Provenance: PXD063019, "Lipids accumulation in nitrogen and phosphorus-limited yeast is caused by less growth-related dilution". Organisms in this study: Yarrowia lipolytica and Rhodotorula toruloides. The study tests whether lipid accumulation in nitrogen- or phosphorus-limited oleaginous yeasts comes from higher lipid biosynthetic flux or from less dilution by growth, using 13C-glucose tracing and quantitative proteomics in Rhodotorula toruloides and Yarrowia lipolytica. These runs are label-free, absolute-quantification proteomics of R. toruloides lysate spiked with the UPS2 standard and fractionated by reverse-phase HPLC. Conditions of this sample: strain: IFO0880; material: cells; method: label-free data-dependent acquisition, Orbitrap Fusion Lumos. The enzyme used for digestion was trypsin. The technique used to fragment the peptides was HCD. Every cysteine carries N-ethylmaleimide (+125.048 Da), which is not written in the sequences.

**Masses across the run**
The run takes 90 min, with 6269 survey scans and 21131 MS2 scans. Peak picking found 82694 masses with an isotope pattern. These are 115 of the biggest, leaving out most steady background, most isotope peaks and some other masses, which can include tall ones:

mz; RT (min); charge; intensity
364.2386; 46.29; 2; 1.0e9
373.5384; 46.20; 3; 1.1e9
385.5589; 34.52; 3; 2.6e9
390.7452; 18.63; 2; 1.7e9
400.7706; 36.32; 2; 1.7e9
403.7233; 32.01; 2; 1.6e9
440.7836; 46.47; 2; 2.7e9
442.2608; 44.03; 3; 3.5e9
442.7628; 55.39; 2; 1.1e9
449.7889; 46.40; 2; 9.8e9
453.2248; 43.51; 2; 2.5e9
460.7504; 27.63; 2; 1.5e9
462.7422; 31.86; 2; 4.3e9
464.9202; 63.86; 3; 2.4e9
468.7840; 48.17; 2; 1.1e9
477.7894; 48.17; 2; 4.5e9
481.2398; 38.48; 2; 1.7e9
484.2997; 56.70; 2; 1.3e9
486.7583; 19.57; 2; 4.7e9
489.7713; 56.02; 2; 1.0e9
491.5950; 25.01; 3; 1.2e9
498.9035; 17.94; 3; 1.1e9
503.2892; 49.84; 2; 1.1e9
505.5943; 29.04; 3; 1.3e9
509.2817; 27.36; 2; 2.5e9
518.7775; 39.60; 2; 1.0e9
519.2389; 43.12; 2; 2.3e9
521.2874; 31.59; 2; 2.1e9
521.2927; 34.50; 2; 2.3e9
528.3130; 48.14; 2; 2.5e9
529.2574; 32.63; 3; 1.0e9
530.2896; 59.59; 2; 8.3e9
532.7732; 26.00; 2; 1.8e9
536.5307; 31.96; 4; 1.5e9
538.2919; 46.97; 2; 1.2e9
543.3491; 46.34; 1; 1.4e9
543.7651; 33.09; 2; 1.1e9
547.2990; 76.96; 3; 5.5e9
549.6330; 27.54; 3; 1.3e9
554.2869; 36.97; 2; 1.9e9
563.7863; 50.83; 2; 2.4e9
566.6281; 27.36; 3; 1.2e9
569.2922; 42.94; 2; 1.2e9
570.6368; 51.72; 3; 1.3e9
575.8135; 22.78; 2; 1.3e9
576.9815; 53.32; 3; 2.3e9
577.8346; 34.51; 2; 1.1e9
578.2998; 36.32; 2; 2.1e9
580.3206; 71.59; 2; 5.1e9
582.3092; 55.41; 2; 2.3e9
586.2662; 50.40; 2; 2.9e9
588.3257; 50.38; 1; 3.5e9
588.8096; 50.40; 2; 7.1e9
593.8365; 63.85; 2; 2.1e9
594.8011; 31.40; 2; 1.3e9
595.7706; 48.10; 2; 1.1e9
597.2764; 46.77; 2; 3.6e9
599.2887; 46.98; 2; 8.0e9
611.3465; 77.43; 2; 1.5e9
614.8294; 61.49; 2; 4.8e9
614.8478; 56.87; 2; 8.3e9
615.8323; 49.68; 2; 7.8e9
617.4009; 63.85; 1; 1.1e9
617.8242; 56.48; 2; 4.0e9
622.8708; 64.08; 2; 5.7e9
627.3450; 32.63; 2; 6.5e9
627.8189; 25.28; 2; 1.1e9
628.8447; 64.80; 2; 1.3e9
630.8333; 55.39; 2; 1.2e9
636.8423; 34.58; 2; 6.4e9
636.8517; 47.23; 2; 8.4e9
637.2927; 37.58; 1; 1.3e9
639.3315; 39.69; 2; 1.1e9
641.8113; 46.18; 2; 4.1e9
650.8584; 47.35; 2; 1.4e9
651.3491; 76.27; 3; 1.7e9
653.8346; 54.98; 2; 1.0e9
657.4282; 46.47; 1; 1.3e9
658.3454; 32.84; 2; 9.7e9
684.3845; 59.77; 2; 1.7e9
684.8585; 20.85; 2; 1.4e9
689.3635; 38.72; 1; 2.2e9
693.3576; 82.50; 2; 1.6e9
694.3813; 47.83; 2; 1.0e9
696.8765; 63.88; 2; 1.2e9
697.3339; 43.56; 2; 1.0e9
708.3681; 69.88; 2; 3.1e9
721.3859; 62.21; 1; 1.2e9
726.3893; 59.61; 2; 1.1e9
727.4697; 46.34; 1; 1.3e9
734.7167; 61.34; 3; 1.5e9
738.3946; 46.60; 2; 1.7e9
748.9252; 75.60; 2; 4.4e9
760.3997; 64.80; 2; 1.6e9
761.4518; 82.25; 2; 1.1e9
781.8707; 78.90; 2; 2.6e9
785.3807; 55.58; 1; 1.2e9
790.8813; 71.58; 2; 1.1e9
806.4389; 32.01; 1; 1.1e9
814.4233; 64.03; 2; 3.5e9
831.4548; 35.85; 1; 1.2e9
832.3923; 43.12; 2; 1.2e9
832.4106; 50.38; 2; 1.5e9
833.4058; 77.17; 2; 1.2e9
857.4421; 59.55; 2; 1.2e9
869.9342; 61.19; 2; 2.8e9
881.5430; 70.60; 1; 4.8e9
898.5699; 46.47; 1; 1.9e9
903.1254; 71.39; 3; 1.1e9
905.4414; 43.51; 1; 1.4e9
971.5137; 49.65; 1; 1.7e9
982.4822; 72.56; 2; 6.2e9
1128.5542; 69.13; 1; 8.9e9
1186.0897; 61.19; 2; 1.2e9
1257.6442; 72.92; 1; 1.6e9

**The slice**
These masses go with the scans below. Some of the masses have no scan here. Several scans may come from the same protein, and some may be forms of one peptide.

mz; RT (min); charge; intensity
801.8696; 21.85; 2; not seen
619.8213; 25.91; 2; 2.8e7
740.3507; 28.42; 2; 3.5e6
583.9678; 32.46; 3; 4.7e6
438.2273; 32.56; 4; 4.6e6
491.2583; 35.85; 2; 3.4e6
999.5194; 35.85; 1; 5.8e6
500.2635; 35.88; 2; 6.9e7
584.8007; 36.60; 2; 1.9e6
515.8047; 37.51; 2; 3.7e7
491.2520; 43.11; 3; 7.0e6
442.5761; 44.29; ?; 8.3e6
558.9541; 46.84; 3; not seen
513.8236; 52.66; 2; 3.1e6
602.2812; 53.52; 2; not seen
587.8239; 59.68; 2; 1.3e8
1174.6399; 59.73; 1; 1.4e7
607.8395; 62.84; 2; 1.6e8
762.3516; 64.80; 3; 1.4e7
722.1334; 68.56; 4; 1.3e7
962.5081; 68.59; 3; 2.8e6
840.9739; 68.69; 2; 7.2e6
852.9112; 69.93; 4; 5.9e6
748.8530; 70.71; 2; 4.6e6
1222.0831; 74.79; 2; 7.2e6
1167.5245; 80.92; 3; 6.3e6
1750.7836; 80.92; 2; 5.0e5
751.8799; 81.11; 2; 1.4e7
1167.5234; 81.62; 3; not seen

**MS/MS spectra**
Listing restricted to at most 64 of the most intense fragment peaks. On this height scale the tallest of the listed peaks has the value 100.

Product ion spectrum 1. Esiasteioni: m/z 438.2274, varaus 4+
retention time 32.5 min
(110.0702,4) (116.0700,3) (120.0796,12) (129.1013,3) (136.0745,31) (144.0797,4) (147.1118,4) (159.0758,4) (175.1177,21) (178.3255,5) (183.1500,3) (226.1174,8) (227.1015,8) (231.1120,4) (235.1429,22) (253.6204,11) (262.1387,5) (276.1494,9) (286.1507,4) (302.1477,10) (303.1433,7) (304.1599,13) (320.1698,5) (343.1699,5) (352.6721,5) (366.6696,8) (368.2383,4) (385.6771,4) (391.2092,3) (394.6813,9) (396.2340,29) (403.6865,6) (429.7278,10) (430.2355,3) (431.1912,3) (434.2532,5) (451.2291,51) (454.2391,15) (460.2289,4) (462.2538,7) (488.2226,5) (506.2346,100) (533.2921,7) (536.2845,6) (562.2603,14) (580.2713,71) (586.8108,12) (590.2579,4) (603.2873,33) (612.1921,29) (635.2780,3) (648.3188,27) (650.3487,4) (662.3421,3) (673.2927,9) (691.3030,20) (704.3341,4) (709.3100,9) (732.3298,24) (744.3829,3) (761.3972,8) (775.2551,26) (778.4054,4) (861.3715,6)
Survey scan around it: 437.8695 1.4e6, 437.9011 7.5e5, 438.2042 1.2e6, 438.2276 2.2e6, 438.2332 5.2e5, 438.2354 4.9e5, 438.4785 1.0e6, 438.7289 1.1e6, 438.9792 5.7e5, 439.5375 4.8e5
Identified fragments: 110.0702 imm H, 129.1013 y1-H2O, 136.0745 imm Y, 147.1118 y1, 235.1429 a2, 536.2845 y9 2+, 586.8108 y10 2+, 744.3829 y13 2+
Interpretation: YVDSLTAEHHSHLLK
Match confidence: 90%
Looks chimeric with: YRADPEEFER (3+, m/z 437.87): 175.1177 y1, 304.1599 y2, 320.1698 b2, 391.2092 b3, 451.2291 y3, 506.2346 b4, 580.2713 y4, 603.2873 b5, 709.3100 y5, 732.3298 b6, 861.3715 b7

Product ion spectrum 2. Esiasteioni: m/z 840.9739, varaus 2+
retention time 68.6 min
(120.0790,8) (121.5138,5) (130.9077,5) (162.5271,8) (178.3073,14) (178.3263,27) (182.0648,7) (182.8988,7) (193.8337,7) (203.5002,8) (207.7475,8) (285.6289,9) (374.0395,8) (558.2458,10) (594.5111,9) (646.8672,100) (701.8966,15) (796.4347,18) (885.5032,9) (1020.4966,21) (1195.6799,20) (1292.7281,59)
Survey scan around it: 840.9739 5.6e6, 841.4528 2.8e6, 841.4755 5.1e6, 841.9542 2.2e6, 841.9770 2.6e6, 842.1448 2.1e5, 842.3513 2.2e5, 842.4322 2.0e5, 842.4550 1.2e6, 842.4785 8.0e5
Identified fragments: 120.0790 imm F, 646.8672 y13 2+, 701.8966 y14-H2O 2+, 796.4347 b8, 885.5032 y8, 1195.6799 y12, 1292.7281 y13
Interpretation: FIQPPAAALSAPTQLR
Match confidence: 60%

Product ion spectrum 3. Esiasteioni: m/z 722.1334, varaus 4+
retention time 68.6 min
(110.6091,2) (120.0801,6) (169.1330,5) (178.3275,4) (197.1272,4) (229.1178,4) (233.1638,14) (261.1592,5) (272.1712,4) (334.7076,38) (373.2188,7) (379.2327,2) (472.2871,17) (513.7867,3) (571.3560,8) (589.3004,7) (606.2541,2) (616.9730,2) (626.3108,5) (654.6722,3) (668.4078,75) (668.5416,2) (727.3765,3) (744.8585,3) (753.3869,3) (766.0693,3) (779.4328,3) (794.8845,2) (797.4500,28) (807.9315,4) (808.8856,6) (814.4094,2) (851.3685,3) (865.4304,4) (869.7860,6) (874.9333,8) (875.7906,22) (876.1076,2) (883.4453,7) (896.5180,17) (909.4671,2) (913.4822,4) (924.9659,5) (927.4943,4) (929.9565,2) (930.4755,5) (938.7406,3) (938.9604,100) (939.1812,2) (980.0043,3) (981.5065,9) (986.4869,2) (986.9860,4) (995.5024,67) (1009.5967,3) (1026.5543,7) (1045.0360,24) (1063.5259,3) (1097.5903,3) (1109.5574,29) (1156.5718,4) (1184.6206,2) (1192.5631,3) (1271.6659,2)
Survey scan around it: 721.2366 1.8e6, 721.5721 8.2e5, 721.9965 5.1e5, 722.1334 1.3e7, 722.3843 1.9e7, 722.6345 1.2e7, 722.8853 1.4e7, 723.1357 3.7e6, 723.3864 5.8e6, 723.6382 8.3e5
Identified fragments: 120.0801 imm F, 169.1330 internal PV-CO, 197.1272 internal PV, 229.1178 internal VE, 233.1638 a2, 261.1592 b2, 272.1712 y2, 334.7076 y6 2+, 373.2188 y3, 472.2871 y4, 513.7867 b9 2+, 571.3560 y5, 626.3108 b17 3+, 668.4078 y6, 727.3765 b6, 753.3869 b14 2+, 766.0693 y21 3+, 779.4328 y7-H2O, 797.4500 y7, 807.9315 y14 2+, 814.4094 b7, 874.9333 b16 2+, 875.7906 y24 3+, 896.5180 y8, 913.4822 y25 3+, 927.4943 b8, 929.9565 b17-H2O 2+, 930.4755 y17 2+, 938.9604 b17 2+, 986.4869 b18-H2O 2+, 986.9860 b18-NH3 2+, 995.5024 b18 2+, 1009.5967 y9, 1026.5543 b9, 1045.0360 b19 2+, 1097.5903 b10, 1109.5574 b20 2+, 1184.6206 b11, 1271.6659 b12
Interpretation: FIESIHSLVASSPHDQQIVEPVVTPR
Match confidence: 99%

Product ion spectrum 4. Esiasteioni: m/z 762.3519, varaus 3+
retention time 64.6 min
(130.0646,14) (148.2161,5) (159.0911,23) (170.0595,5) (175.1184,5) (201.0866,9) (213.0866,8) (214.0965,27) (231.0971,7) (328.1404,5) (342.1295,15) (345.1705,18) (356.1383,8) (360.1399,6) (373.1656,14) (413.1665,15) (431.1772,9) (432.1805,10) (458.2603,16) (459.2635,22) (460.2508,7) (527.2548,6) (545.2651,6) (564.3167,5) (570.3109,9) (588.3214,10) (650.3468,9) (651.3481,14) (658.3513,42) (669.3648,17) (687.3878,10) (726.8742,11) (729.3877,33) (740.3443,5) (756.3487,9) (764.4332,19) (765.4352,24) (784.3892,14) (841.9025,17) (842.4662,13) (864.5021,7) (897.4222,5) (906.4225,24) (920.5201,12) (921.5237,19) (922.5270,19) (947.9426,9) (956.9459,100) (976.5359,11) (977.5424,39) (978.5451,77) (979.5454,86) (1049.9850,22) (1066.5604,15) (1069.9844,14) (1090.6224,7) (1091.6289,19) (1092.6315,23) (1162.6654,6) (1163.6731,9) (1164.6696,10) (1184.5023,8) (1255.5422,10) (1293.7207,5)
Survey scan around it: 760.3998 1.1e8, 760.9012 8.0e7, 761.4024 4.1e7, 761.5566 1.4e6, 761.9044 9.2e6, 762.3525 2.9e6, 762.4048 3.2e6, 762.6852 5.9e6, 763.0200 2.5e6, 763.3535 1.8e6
Identified fragments: 159.0911 imm W, 175.1184 y1, 213.0866 internal TE-H2O, 231.0971 internal TE, 345.1705 a2, 373.1656 b2, 460.2508 y4, 658.3513 y6, 669.3648 y13 2+, 726.8742 y14 2+, 729.3877 y7, 756.3487 parent-H2O 3+, 784.3892 y15 2+, 841.9025 y16 2+, 842.4662 y8, 897.4222 y17-H2O 2+, 906.4225 y17 2+, 947.9426 y18-H2O 2+, 956.9459 y18 2+, 1049.9850 y19 2+, 1066.5604 y10
Interpretation: WWTEDDDGTISHLAPTPSTR
Match confidence: 99%

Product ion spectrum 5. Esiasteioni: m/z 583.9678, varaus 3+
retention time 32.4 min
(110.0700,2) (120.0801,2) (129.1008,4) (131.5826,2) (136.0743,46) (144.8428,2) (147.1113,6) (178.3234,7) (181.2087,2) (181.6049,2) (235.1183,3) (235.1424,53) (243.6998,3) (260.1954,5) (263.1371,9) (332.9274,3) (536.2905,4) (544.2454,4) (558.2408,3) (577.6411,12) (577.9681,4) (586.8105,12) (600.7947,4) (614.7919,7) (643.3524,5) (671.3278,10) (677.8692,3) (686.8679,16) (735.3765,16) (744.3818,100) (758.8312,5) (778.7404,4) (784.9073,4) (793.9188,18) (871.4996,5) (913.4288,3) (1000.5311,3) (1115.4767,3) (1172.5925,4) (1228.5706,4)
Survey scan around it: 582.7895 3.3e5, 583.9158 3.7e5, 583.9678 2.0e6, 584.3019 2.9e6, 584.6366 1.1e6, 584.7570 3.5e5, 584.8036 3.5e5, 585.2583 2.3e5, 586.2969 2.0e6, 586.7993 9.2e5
The same neutral mass as scan 1, in a different charge state and at about the same time. Shared peaks include that scan's y1, y9 2+, y10 2+ and y13 2+.
Identified fragments: 110.0700 imm H, 129.1008 y1-H2O, 136.0743 imm Y, 147.1113 y1, 235.1424 a2, 260.1954 y2, 263.1371 b2, 536.2905 y9 2+, 577.9681 parent-H2O 3+, 586.8105 y10 2+, 643.3524 y11 2+, 677.8692 y12-H2O 2+, 686.8679 y12 2+, 735.3765 y13-H2O 2+, 744.3818 y13 2+, 784.9073 y14-H2O 2+, 793.9188 y14 2+, 871.4996 y7, 1000.5311 y8
Interpretation: YVDSLTAEHHSHLLK
Match confidence: 99%

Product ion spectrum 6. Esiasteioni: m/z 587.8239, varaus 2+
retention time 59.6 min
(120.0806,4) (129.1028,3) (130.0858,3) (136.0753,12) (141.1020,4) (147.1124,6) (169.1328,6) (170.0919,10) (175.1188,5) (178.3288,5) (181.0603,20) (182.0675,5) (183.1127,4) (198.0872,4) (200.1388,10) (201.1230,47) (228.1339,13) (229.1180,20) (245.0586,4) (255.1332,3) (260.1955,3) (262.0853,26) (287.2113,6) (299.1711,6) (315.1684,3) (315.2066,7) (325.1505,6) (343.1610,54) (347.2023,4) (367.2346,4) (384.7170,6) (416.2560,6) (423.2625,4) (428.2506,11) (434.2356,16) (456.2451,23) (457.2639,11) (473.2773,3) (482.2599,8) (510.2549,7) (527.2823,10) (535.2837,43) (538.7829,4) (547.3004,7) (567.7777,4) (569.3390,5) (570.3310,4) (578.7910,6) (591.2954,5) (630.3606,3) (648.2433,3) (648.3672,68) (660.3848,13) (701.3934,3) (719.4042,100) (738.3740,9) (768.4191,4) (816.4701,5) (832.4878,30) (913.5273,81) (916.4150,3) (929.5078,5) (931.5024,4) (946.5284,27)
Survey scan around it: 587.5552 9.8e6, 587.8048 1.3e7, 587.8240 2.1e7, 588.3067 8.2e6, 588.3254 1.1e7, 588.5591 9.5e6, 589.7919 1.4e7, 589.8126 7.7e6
Identified fragments: 175.1188 y1, 200.1388 internal LN-CO, 201.1230 a2, 228.1339 internal LN, 229.1180 b2, 299.1711 internal NLA, 315.1684 a3, 325.1505 b3-H2O, 343.1610 b3, 347.2023 y3, 428.2506 a4, 434.2356 y4, 456.2451 b4, 510.2549 b5-NH3, 527.2823 b5, 535.2837 y5, 630.3606 y6-H2O, 648.3672 y6, 701.3934 y7-H2O, 719.4042 y7, 832.4878 y8, 929.5078 y9-NH3, 946.5284 y9
Interpretation: DLNLALTSATR
Match confidence: 99%

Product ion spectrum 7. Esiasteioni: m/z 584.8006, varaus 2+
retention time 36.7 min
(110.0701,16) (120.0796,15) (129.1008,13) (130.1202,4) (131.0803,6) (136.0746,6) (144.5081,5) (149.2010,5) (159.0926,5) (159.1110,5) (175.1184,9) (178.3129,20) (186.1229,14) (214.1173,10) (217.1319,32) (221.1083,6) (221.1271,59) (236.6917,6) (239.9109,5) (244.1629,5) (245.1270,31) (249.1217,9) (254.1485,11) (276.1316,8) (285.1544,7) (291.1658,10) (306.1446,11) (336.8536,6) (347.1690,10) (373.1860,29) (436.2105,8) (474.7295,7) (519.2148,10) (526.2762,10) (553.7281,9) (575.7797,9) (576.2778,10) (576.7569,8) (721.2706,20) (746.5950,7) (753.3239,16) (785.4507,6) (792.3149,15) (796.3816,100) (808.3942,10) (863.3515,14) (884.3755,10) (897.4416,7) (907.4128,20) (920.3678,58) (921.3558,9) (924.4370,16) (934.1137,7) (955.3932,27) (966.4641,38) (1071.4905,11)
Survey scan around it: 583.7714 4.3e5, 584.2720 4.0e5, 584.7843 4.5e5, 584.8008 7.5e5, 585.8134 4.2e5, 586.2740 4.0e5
Identified fragments: none made
Interpretation: no peptide assigned

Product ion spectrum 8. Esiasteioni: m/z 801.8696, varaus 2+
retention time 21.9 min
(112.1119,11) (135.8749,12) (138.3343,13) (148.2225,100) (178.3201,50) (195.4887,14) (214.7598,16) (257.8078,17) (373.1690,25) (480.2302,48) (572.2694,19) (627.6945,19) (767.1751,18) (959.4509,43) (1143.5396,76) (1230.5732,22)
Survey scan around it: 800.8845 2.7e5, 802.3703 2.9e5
Identified fragments: 373.1690 b4, 480.2302 y11 2+, 572.2694 y13 2+, 959.4509 y11, 1143.5396 y13, 1230.5732 y14
Interpretation: GSEVSPSPPASSSSGGGR
Match confidence: 60%

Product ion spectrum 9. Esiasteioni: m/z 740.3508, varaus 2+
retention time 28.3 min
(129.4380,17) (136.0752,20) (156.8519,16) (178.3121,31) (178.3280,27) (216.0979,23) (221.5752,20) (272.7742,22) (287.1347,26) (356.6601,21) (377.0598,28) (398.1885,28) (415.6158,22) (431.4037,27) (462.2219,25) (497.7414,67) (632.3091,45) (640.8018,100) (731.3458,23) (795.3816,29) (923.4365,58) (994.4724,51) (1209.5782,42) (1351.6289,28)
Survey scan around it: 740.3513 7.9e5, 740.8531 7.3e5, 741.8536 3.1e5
Identified fragments: none made
Interpretation: no reliable match

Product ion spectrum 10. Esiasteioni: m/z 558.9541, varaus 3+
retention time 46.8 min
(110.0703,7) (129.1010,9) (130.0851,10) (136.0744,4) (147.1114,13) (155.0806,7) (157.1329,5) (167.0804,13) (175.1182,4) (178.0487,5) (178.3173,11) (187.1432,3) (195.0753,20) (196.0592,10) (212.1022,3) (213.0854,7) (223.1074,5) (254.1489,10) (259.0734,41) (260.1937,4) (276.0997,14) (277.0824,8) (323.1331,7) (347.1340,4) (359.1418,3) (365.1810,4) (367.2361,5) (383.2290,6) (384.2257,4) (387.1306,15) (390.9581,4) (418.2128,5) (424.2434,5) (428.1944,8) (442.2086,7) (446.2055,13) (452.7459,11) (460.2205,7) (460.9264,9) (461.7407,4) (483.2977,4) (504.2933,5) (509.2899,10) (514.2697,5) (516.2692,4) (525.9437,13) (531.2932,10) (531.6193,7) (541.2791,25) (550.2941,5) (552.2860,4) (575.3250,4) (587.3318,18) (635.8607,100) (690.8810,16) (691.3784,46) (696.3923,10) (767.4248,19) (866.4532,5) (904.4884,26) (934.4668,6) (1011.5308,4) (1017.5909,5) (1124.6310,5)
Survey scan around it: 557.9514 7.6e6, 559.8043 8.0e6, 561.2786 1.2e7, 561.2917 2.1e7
Identified fragments: 110.0703 imm H, 129.1010 y1-H2O, 130.0851 y1-NH3, 136.0744 imm Y, 147.1114 y1, 155.0806 internal PG, 213.0854 b2-CH4SO, 254.1489 internal PGV, 259.0734 b2-H2O, 260.1937 y2, 276.0997 internal M[Oxidation]Q, 277.0824 b2, 367.2361 internal PGVI, 384.2257 y7 2+, 387.1306 b3-H2O, 424.2434 y12 3+, 446.2055 b8-NH3 2+, 452.7459 y8 2+, 504.2933 internal PGVIH, 509.2899 y9 2+, 575.3250 internal PGVIHA, 587.3318 y11 2+, 635.8607 y12 2+, 690.8810 y13-H2O 2+, 691.3784 y13-NH3 2+, 696.3923 y6, 767.4248 y7, 904.4884 y8
Interpretation: EM[Oxidation]QPGVIHAYTTALK
Match confidence: 99%

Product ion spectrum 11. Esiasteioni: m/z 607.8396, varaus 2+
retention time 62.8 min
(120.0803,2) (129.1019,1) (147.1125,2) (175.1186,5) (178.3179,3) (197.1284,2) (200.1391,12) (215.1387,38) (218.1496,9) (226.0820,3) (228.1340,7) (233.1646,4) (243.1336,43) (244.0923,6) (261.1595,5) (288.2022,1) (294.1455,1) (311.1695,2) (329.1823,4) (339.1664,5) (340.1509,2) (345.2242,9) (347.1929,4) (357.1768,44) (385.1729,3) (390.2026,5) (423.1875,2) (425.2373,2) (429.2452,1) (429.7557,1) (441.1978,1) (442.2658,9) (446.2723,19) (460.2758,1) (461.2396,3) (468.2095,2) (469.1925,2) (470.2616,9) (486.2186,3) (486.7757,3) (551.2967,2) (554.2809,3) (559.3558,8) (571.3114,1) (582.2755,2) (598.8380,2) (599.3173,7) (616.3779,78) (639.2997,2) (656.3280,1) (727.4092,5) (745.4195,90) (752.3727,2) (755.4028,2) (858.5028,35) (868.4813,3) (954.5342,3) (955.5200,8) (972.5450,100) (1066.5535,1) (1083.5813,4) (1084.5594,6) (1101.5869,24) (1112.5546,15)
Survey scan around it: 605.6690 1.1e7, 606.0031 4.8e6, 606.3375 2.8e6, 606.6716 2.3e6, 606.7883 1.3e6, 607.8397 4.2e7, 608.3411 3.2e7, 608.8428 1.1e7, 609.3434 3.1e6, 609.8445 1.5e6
Identified fragments: 175.1186 y1, 200.1391 internal NL-CO, 215.1387 a2, 226.0820 internal EN-H2O, 228.1340 internal NL, 243.1336 b2, 244.0923 internal EN, 288.2022 y2, 329.1823 a3, 339.1664 b3-H2O, 340.1509 b3-NH3, 345.2242 y3, 357.1768 b3, 429.2452 y4-NH3, 429.7557 y8 2+, 442.2658 a4, 446.2723 y4, 470.2616 b4, 486.2186 internal ENLE, 486.7757 y9 2+, 551.2967 y10 2+, 559.3558 y5, 582.2755 b5-NH3, 598.8380 parent-H2O 2+, 616.3779 y6, 639.2997 b6-NH3, 656.3280 b6, 727.4092 y7-H2O, 745.4195 y7, 858.5028 y8, 954.5342 y9-H2O, 955.5200 y9-NH3, 972.5450 y9, 1083.5813 y10-H2O, 1084.5594 y10-NH3, 1101.5869 y10
Interpretation: IENLEGLTGLR
Match confidence: 99%

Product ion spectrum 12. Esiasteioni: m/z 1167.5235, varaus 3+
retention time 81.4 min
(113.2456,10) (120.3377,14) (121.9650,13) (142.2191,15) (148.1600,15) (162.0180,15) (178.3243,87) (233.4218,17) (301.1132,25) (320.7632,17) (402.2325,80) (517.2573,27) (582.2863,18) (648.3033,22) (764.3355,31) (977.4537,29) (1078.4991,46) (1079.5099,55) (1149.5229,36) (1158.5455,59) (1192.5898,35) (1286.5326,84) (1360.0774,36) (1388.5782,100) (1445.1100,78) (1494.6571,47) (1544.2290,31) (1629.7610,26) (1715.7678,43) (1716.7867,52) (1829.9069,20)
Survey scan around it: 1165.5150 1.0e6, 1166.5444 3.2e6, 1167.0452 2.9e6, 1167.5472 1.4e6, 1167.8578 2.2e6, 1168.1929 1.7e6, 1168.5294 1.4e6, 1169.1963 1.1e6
Identified fragments: 301.1132 b3, 1286.5326 y22 2+, 1360.0774 y23 2+, 1388.5782 y24 2+, 1445.1100 y25 2+, 1494.6571 y26 2+
Interpretation: DQGLVVLGFPSDQFGHQNPEDDETTGSVCQR
Match confidence: 60%
Looks chimeric with: TSTASGLSDSSFLTTLDMDPASK (2+, m/z 1166.54): 402.2325 y4, 517.2573 y5, 648.3033 y6, 977.4537 y9, 1078.4991 y10

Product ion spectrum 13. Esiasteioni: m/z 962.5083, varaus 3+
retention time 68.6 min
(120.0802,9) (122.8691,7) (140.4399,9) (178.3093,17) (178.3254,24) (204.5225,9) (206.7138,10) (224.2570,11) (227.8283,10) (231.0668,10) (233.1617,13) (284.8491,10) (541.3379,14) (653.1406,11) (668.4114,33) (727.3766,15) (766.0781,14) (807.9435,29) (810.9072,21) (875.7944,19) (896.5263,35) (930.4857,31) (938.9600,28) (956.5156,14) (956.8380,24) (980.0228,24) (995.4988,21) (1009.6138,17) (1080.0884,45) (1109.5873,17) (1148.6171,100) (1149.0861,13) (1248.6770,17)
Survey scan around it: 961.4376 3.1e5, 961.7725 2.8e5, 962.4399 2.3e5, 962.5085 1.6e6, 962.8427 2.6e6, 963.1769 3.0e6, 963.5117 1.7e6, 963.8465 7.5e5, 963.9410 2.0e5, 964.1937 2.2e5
Same neutral mass as scan 3, in a different charge state and at about the same time. Recurring here: scan 3's b17 2+, b18 2+, y6, y8, y9, y14 2+, y17 2+ and y24 3+.
Identified fragments: 120.0802 imm F, 233.1617 a2, 668.4114 y6, 727.3766 b6, 807.9435 y14 2+, 810.9072 b15 2+, 875.7944 y24 3+, 896.5263 y8, 930.4857 y17 2+, 938.9600 b17 2+, 956.5156 parent-H2O 3+, 956.8380 parent-NH3 3+, 980.0228 y18 2+, 995.4988 b18 2+, 1009.6138 y9, 1080.0884 y20 2+, 1148.6171 y21 2+, 1149.0861 b21-H2O 2+, 1248.6770 y23 2+
Interpretation: FIESIHSLVASSPHDQQIVEPVVTPR
Match confidence: 90%

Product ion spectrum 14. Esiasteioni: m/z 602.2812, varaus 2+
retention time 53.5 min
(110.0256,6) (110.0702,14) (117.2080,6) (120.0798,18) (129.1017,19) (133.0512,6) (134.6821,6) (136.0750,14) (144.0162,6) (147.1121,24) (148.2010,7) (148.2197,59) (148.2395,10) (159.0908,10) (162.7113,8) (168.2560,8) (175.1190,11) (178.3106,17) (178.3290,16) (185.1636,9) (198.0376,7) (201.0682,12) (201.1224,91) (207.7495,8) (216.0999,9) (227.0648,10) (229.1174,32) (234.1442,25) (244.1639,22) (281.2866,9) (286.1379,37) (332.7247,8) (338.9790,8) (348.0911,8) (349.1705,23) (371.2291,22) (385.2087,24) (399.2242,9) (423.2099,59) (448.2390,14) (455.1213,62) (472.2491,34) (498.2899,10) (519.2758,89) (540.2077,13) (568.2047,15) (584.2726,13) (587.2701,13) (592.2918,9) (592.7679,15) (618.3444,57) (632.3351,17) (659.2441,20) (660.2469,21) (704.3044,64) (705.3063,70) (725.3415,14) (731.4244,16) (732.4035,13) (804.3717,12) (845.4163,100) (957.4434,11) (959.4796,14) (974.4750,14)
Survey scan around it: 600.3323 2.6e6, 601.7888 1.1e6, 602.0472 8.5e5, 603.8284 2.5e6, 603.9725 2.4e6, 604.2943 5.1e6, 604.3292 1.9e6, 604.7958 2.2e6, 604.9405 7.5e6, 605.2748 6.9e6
Identified fragments: 129.1017 y1-H2O, 147.1121 y1, 227.0648 b2-H2O, 234.1442 y2, 286.1379 internal AVD, 349.1705 y3, 385.2087 internal VAVD, 448.2390 y4, 455.1213 b3-H2O, 519.2758 y5, 568.2047 b4-H2O, 618.3444 y6, 731.4244 y7, 959.4796 y8
Interpretation: EDCLVAVDSK
Match confidence: 99%

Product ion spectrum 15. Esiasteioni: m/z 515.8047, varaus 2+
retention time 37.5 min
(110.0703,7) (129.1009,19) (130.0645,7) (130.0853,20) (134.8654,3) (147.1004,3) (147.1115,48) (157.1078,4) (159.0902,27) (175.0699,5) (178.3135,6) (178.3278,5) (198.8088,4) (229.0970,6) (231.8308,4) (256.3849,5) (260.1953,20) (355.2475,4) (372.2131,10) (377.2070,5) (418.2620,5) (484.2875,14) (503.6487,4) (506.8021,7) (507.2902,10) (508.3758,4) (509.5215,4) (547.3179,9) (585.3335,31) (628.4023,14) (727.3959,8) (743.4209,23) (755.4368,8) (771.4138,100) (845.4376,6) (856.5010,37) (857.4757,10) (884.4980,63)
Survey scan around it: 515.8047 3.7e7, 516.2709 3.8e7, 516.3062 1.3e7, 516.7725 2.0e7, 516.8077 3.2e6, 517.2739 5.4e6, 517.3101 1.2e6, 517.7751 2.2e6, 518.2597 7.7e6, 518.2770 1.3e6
Identified fragments: 129.1009 y1-H2O, 130.0853 y1-NH3, 147.1115 y1, 159.0902 imm W, 260.1953 y2, 355.2475 b3, 377.2070 b6-H2O 2+, 484.2875 b4, 506.8021 parent-H2O 2+, 507.2902 parent-NH3 2+, 547.3179 y4, 585.3335 b5, 743.4209 a6, 771.4138 b6, 856.5010 y7-H2O, 857.4757 y7-NH3, 884.4980 b7
Interpretation: RVVETWIK
Match confidence: 98%

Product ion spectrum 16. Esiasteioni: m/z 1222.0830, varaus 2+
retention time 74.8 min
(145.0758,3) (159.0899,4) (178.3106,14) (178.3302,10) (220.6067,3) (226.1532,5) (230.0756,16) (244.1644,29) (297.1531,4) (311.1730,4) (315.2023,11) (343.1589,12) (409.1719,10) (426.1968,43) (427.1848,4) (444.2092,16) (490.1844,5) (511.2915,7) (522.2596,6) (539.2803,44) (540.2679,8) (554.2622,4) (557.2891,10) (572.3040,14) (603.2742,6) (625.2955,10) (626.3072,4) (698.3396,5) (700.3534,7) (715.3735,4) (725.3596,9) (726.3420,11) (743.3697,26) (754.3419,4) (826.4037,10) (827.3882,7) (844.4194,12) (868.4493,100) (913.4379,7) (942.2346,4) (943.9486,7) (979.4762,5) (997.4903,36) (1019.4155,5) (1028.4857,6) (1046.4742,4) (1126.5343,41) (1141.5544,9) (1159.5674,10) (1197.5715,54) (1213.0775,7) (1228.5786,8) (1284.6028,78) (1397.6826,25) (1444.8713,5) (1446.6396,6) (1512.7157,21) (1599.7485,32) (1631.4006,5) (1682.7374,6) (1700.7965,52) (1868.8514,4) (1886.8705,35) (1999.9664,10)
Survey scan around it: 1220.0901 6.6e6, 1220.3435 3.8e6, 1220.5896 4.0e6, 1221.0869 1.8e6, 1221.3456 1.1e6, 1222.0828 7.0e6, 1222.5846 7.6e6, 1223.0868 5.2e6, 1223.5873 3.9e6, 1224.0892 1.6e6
Identified fragments: 159.0899 imm W, 226.1532 y2-H2O, 230.0756 b2, 244.1644 y2, 297.1531 internal PAQ, 315.2023 y3, 343.1589 b3, 426.1968 b4-H2O, 427.1848 b4-NH3, 444.2092 b4, 539.2803 b5-H2O, 540.2679 b5-NH3, 557.2891 b5, 572.3040 y5, 625.2955 internal PAQQEA, 700.3534 y6, 715.3735 a6, 725.3596 b6-H2O, 726.3420 b6-NH3, 743.3697 b6, 826.4037 b7-H2O, 827.3882 b7-NH3, 844.4194 b7, 868.4493 y8, 913.4379 b8-H2O, 943.9486 y17 2+, 979.4762 y9-H2O, 997.4903 y9, 1046.4742 b9, 1126.5343 y10, 1141.5544 b10-H2O, 1159.5674 b10, 1197.5715 y11, 1213.0775 parent-H2O 2+, 1228.5786 b11-H2O, 1284.6028 y12, 1397.6826 y13, 1512.7157 y14, 1599.7485 y15, 1700.7965 y16, 1868.8514 y17-H2O, 1886.8705 y17, 1999.9664 y18
Interpretation: DNLTLWTSDLSAEEPAQQEAPK
Match confidence: 99%

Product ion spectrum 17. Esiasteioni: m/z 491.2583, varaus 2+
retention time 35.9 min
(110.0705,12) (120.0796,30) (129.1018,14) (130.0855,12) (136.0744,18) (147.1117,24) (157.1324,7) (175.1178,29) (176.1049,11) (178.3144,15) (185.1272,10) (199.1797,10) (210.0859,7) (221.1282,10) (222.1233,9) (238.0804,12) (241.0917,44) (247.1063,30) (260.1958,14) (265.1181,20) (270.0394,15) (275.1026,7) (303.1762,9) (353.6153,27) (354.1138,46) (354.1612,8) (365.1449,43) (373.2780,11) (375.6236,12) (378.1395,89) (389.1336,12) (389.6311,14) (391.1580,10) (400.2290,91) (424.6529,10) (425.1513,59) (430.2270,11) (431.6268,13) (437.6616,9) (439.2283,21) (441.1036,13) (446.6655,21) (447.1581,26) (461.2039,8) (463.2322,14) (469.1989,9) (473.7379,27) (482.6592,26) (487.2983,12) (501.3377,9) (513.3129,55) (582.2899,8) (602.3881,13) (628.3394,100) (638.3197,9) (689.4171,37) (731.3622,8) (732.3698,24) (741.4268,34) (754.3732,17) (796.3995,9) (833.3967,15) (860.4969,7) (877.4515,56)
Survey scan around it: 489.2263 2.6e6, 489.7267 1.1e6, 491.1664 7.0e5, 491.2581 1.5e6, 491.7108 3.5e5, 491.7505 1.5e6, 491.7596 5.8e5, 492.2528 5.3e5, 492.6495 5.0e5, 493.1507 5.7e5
Identified fragments: 175.1178 y1, 241.0917 b3, 303.1762 y2, 400.2290 y3, 469.1989 b5, 513.3129 y4, 582.2899 b6, 628.3394 y5, 741.4268 y6
Interpretation: S[Dehydrated]NGIDLPQR
Match confidence: 80%

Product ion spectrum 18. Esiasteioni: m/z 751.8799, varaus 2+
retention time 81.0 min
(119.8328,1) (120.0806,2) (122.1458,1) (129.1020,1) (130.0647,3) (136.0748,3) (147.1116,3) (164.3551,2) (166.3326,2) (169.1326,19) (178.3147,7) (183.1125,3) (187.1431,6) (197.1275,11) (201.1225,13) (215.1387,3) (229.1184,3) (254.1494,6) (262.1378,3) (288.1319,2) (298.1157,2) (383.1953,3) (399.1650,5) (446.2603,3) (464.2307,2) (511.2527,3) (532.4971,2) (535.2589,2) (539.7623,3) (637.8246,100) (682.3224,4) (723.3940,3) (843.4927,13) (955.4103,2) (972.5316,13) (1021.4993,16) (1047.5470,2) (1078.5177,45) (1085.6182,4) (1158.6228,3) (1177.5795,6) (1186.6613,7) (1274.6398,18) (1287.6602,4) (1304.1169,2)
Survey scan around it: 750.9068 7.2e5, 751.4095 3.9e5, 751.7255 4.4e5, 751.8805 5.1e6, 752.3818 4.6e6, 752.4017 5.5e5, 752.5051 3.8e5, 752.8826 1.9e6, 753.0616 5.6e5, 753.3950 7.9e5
Identified fragments: 120.0806 imm F, 129.1020 y1-H2O, 147.1116 y1, 169.1326 internal VP-CO, 197.1275 internal VP, 201.1225 a2, 229.1184 b2, 254.1494 internal PVG, 262.1378 y2, 511.2527 y9 2+, 535.2589 y5, 539.7623 y10 2+, 637.8246 y12 2+, 682.3224 y6, 1021.4993 y9, 1078.5177 y10, 1177.5795 y11, 1274.6398 y12
Interpretation: EVPVGPELFAAMDK
Match confidence: 99%

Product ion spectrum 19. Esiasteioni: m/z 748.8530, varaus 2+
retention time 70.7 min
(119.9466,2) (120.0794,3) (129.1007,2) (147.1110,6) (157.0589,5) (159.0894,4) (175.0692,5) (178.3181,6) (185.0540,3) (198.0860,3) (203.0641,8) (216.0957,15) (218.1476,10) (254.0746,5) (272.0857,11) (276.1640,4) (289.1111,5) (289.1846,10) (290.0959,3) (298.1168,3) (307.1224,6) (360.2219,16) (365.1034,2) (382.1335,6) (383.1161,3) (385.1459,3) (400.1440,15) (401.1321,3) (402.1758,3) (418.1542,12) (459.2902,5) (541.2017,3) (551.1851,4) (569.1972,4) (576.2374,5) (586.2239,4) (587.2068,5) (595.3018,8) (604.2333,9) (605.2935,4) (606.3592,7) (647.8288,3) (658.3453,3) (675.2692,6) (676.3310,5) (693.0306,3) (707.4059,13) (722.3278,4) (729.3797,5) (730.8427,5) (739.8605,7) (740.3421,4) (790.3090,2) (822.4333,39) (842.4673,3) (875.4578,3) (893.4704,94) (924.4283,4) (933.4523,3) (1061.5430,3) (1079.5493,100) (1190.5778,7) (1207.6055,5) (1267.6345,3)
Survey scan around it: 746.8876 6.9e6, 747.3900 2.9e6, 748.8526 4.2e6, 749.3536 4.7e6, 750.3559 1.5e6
Identified fragments: 120.0794 imm F, 129.1007 y1-H2O, 147.1110 y1, 159.0894 imm W, 175.0692 a2, 185.0540 b2-H2O, 198.0860 internal SQ-H2O, 203.0641 b2, 216.0957 internal SQ, 218.1476 y2, 272.0857 b3-H2O, 289.1846 y3, 290.0959 b3, 360.2219 y4, 400.1440 b4-H2O, 401.1321 b4-NH3, 402.1758 internal SQW, 418.1542 b4, 459.2902 y5, 576.2374 a5, 586.2239 b5-H2O, 587.2068 b5-NH3, 595.3018 y11-H2O 2+, 604.2333 b5, 606.3592 y6, 647.8288 y12 2+, 675.2692 b6, 707.4059 y7, 740.3421 parent-NH3 2+, 822.4333 y8, 875.4578 y9-H2O, 893.4704 y9, 1061.5430 y10-H2O, 1079.5493 y10, 1190.5778 y11-NH3, 1207.6055 y11
Interpretation: N[Deamidated]SSQWADTFVAAAK
Match confidence: 99%

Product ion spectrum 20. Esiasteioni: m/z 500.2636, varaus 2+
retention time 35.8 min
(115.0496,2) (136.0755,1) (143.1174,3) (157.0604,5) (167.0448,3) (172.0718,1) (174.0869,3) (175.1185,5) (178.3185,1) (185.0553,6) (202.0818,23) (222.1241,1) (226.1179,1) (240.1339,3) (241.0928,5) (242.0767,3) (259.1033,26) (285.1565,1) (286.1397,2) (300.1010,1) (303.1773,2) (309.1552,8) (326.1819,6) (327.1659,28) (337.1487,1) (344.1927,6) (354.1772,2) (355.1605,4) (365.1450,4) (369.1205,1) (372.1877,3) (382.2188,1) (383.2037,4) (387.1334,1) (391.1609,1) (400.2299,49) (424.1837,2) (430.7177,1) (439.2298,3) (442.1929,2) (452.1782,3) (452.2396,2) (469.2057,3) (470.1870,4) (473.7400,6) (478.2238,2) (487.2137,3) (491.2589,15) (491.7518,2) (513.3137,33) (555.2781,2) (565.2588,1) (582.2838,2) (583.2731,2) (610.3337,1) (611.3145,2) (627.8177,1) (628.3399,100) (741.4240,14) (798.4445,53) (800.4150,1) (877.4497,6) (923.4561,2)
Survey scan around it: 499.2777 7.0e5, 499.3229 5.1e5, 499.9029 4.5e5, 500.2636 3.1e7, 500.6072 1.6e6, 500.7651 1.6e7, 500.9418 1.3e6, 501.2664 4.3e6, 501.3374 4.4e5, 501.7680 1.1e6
Identified fragments: 172.0718 internal NG, 174.0869 a2, 175.1185 y1, 185.0553 b2-NH3, 202.0818 b2, 226.1179 internal PQ, 241.0928 b3-H2O, 242.0767 b3-NH3, 259.1033 b3, 285.1565 internal NGI, 286.1397 internal GID, 303.1773 y2, 344.1927 a4, 354.1772 b4-H2O, 355.1605 b4-NH3, 372.1877 b4, 382.2188 y3-H2O, 383.2037 y3-NH3, 400.2299 y3, 469.2057 b5-H2O, 470.1870 b5-NH3, 487.2137 b5, 491.2589 parent-H2O 2+, 491.7518 parent-NH3 2+, 513.3137 y4, 582.2838 b6-H2O, 583.2731 b6-NH3, 610.3337 y5-H2O, 611.3145 y5-NH3, 628.3399 y5, 741.4240 y6, 798.4445 y7
Interpretation: SNGIDLPQR
Match confidence: 99%

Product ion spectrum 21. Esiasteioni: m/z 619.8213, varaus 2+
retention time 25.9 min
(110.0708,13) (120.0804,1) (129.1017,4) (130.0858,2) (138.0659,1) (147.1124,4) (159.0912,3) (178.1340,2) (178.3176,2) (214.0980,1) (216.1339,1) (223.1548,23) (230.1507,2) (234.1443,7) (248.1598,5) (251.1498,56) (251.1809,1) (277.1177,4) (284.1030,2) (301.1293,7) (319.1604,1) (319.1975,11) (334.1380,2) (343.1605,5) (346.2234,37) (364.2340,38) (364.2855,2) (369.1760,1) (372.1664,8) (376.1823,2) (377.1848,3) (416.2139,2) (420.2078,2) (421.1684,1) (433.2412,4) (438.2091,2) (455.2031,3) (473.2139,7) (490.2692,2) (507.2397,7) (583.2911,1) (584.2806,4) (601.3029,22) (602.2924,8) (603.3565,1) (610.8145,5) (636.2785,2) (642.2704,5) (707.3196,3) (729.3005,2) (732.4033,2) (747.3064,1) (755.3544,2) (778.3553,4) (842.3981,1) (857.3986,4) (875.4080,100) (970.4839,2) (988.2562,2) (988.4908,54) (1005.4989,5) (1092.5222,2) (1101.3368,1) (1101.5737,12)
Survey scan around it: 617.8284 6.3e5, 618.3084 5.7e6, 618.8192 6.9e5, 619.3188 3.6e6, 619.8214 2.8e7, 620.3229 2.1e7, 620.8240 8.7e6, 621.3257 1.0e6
Identified fragments: 110.0708 imm H, 129.1017 y1-H2O, 130.0858 y1-NH3, 147.1124 y1, 216.1339 y2-H2O, 223.1548 a2, 234.1443 y2, 251.1498 b2, 346.2234 b3-H2O, 364.2340 b3, 369.1760 internal PAAE, 420.2078 y4, 438.2091 y9 2+, 507.2397 y5, 603.3565 b6, 610.8145 parent-H2O 2+, 636.2785 y6, 707.3196 y7, 732.4033 b7, 778.3553 y8, 857.3986 y9-H2O, 875.4080 y9, 970.4839 y10-H2O, 988.4908 y10, 1005.4989 b10, 1092.5222 b11, 1101.5737 y11
Interpretation: HLIPAAESGESK
Match confidence: 99%

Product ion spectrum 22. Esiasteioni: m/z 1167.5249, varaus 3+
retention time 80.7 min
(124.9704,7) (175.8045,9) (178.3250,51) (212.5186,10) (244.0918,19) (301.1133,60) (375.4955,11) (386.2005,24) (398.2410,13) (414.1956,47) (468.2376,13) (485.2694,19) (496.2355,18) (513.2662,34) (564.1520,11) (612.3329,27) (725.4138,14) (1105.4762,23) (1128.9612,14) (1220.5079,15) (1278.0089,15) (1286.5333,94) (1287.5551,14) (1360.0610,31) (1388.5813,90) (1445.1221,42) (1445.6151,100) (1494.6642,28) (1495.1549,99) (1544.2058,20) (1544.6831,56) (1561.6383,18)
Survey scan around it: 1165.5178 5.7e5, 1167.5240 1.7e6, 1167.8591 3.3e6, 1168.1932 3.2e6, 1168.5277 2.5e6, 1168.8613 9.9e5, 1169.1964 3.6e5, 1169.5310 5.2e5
Identified fragments: 244.0918 b2, 301.1133 b3, 386.2005 a4, 398.2410 internal QGLV, 414.1956 b4, 485.2694 a5, 496.2355 b5-NH3, 513.2662 b5, 612.3329 b6, 725.4138 b7, 1105.4762 y9, 1220.5079 y10, 1278.0089 y22-NH3 2+, 1286.5333 y22 2+, 1360.0610 y23 2+, 1388.5813 y24 2+, 1445.1221 y25 2+, 1445.6151 y25 2+ M+1, 1494.6642 y26 2+, 1544.2058 y27 2+, 1561.6383 y13
Interpretation: DQGLVVLGFPSDQFGHQNPEDDETTGSVCQR
Match confidence: 90%

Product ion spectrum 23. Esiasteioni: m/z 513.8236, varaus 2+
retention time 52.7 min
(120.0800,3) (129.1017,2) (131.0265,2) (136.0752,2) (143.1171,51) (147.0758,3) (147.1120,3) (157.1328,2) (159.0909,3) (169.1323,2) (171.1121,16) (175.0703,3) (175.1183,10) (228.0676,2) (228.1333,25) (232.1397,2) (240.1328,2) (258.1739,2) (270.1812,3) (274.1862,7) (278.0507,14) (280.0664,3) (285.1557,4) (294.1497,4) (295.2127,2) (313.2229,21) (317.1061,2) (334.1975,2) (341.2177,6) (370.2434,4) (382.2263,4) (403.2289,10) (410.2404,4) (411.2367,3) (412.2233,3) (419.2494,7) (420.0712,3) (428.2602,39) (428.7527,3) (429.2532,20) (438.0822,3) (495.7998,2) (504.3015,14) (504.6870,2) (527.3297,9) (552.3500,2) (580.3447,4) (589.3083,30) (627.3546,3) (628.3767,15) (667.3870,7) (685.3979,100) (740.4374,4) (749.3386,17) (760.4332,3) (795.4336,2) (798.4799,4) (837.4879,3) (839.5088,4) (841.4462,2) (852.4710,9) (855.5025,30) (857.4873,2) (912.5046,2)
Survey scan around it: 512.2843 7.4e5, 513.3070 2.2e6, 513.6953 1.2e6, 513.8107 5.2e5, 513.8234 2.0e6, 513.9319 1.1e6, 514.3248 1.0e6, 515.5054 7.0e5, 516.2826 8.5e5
Identified fragments: none made
Interpretation: not identified

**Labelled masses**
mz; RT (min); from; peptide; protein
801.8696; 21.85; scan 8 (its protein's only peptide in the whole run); GSEVSPSPPASSSSGGGR (uncertain); RHTO0S06e11122g1_1 (A0A061AXD5), if the peptide is right (rests on one peptide)
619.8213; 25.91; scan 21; HLIPAAESGESK; RHTO0S04e00562g1_1 (A0A061AWI4) (or a close relative)
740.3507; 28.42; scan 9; unknown; -
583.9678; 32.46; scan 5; YVDSLTAEHHSHLLK; Conserved oligomeric Golgi complex subunit 6 (A0A2S9ZY36)
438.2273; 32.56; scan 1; YVDSLTAEHHSHLLK; Conserved oligomeric Golgi complex subunit 6 (A0A2S9ZY36)
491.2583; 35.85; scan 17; S[Dehydrated]NGIDLPQR (uncertain); Uncharacterized protein (A0A2T0A7K0), if the peptide is right
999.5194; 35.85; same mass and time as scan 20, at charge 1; SNGIDLPQR; Uncharacterized protein (A0A2T0A7K0)
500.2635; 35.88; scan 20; SNGIDLPQR; Uncharacterized protein (A0A2T0A7K0)
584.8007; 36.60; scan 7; unknown; -
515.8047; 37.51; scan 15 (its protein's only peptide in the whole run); RVVETWIK; Galactose-1-phosphate uridylyltransferase (A0A2S9ZXY1) (rests on one peptide)
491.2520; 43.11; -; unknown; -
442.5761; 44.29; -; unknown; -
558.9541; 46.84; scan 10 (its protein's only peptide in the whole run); EM[Oxidation]QPGVIHAYTTALK; BY PROTMAP: gi|472587414|gb|EMS24913.1| MFS transporter [Rhodosporidium toruloides NP11] gi|647401346|emb|CDR47520.1| RHTO0S14e04720g1_1 [Rhodosporidium toruloides] (A0A0K3CEP3) (rests on one peptide)
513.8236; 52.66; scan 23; unknown; -
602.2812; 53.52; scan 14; EDCLVAVDSK; BY PROTMAP: gi|472582158|gb|EMS19854.1| guanine deaminase [Rhodosporidium toruloides NP11] gi|647399740|emb|CDR44723.1| RHTO0S09e07998g1_1 [Rhodosporidium toruloides] (A0A0K3CL24)
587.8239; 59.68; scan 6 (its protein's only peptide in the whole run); DLNLALTSATR; 3-hydroxyisobutyrate dehydrogenase (A0A0K3CH66) (rests on one peptide)
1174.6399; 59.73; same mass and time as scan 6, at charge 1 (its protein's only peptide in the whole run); DLNLALTSATR; 3-hydroxyisobutyrate dehydrogenase (A0A0K3CH66) (rests on one peptide)
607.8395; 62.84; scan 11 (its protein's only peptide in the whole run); IENLEGLTGLR; Protein phosphatase 1 regulatory subunit 7 (A0A0K3CIQ9) (rests on one peptide)
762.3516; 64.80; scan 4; WWTEDDDGTISHLAPTPSTR; Uncharacterized protein (A0A2T0A7K0)
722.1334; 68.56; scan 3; FIESIHSLVASSPHDQQIVEPVVTPR; BY PROTMAP: gi|472582158|gb|EMS19854.1| guanine deaminase [Rhodosporidium toruloides NP11] gi|647399740|emb|CDR44723.1| RHTO0S09e07998g1_1 [Rhodosporidium toruloides] (A0A0K3CL24)
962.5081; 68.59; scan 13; FIESIHSLVASSPHDQQIVEPVVTPR; BY PROTMAP: gi|472582158|gb|EMS19854.1| guanine deaminase [Rhodosporidium toruloides NP11] gi|647399740|emb|CDR44723.1| RHTO0S09e07998g1_1 [Rhodosporidium toruloides] (A0A0K3CL24)
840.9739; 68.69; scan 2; FIQPPAAALSAPTQLR (uncertain); Conserved oligomeric Golgi complex subunit 6 (A0A2S9ZY36), if the peptide is right
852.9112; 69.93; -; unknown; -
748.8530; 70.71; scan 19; N[Deamidated]SSQWADTFVAAAK; Uncharacterized protein (A0A2T0A7K0)
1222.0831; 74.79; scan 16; DNLTLWTSDLSAEEPAQQEAPK; RHTO0S04e00562g1_1 (A0A061AWI4)
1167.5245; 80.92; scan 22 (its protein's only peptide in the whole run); DQGLVVLGFPSDQFGHQNPEDDETTGSVCQR; Trehalase (A0A0K3C663) (rests on one peptide)
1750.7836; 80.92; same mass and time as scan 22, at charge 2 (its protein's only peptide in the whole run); DQGLVVLGFPSDQFGHQNPEDDETTGSVCQR; Trehalase (A0A0K3C663) (rests on one peptide)
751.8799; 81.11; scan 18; EVPVGPELFAAMDK; Conserved oligomeric Golgi complex subunit 6 (A0A2S9ZY36)
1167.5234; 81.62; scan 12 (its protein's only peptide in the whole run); DQGLVVLGFPSDQFGHQNPEDDETTGSVCQR (uncertain); Trehalase (A0A0K3C663), if the peptide is right (rests on one peptide)

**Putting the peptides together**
- Scans 1, 5 and 18: 2 peptides of Conserved oligomeric Golgi complex subunit 6 (AAT19DRAFT_10846, A0A2S9ZY36). These scans cover residues 213-226 and 611-625 of its 736 residues. Scan 2 may belong here too.
- Scans 3, 13 and 14: 2 peptides of BY PROTMAP: gi|472582158|gb|EMS19854.1| guanine deaminase [Rhodosporidium toruloides NP11] gi|647399740|emb|CDR44723.1| RHTO0S09e07998g1_1 [Rhodosporidium toruloides] (FGENESH: predicted gene_11.15, A0A0K3CL24). These scans cover residues 28-37 and 197-222 of its 483 residues.
- Scans 4, 19 and 20: 3 peptides of Uncharacterized protein (AAT19DRAFT_15463, A0A2T0A7K0). These scans cover residues 547-555, 615-634 and 696-709 of its 721 residues. Scan 17 may belong here too.
- Scans 16 and 21: 2 peptides of RHTO0S04e00562g1_1 (RHTO0S_04e00562g, A0A061AWI4). These scans cover residues 112-123 and 231-252 of its 266 residues. 1 of the peptides could also come from a close relative.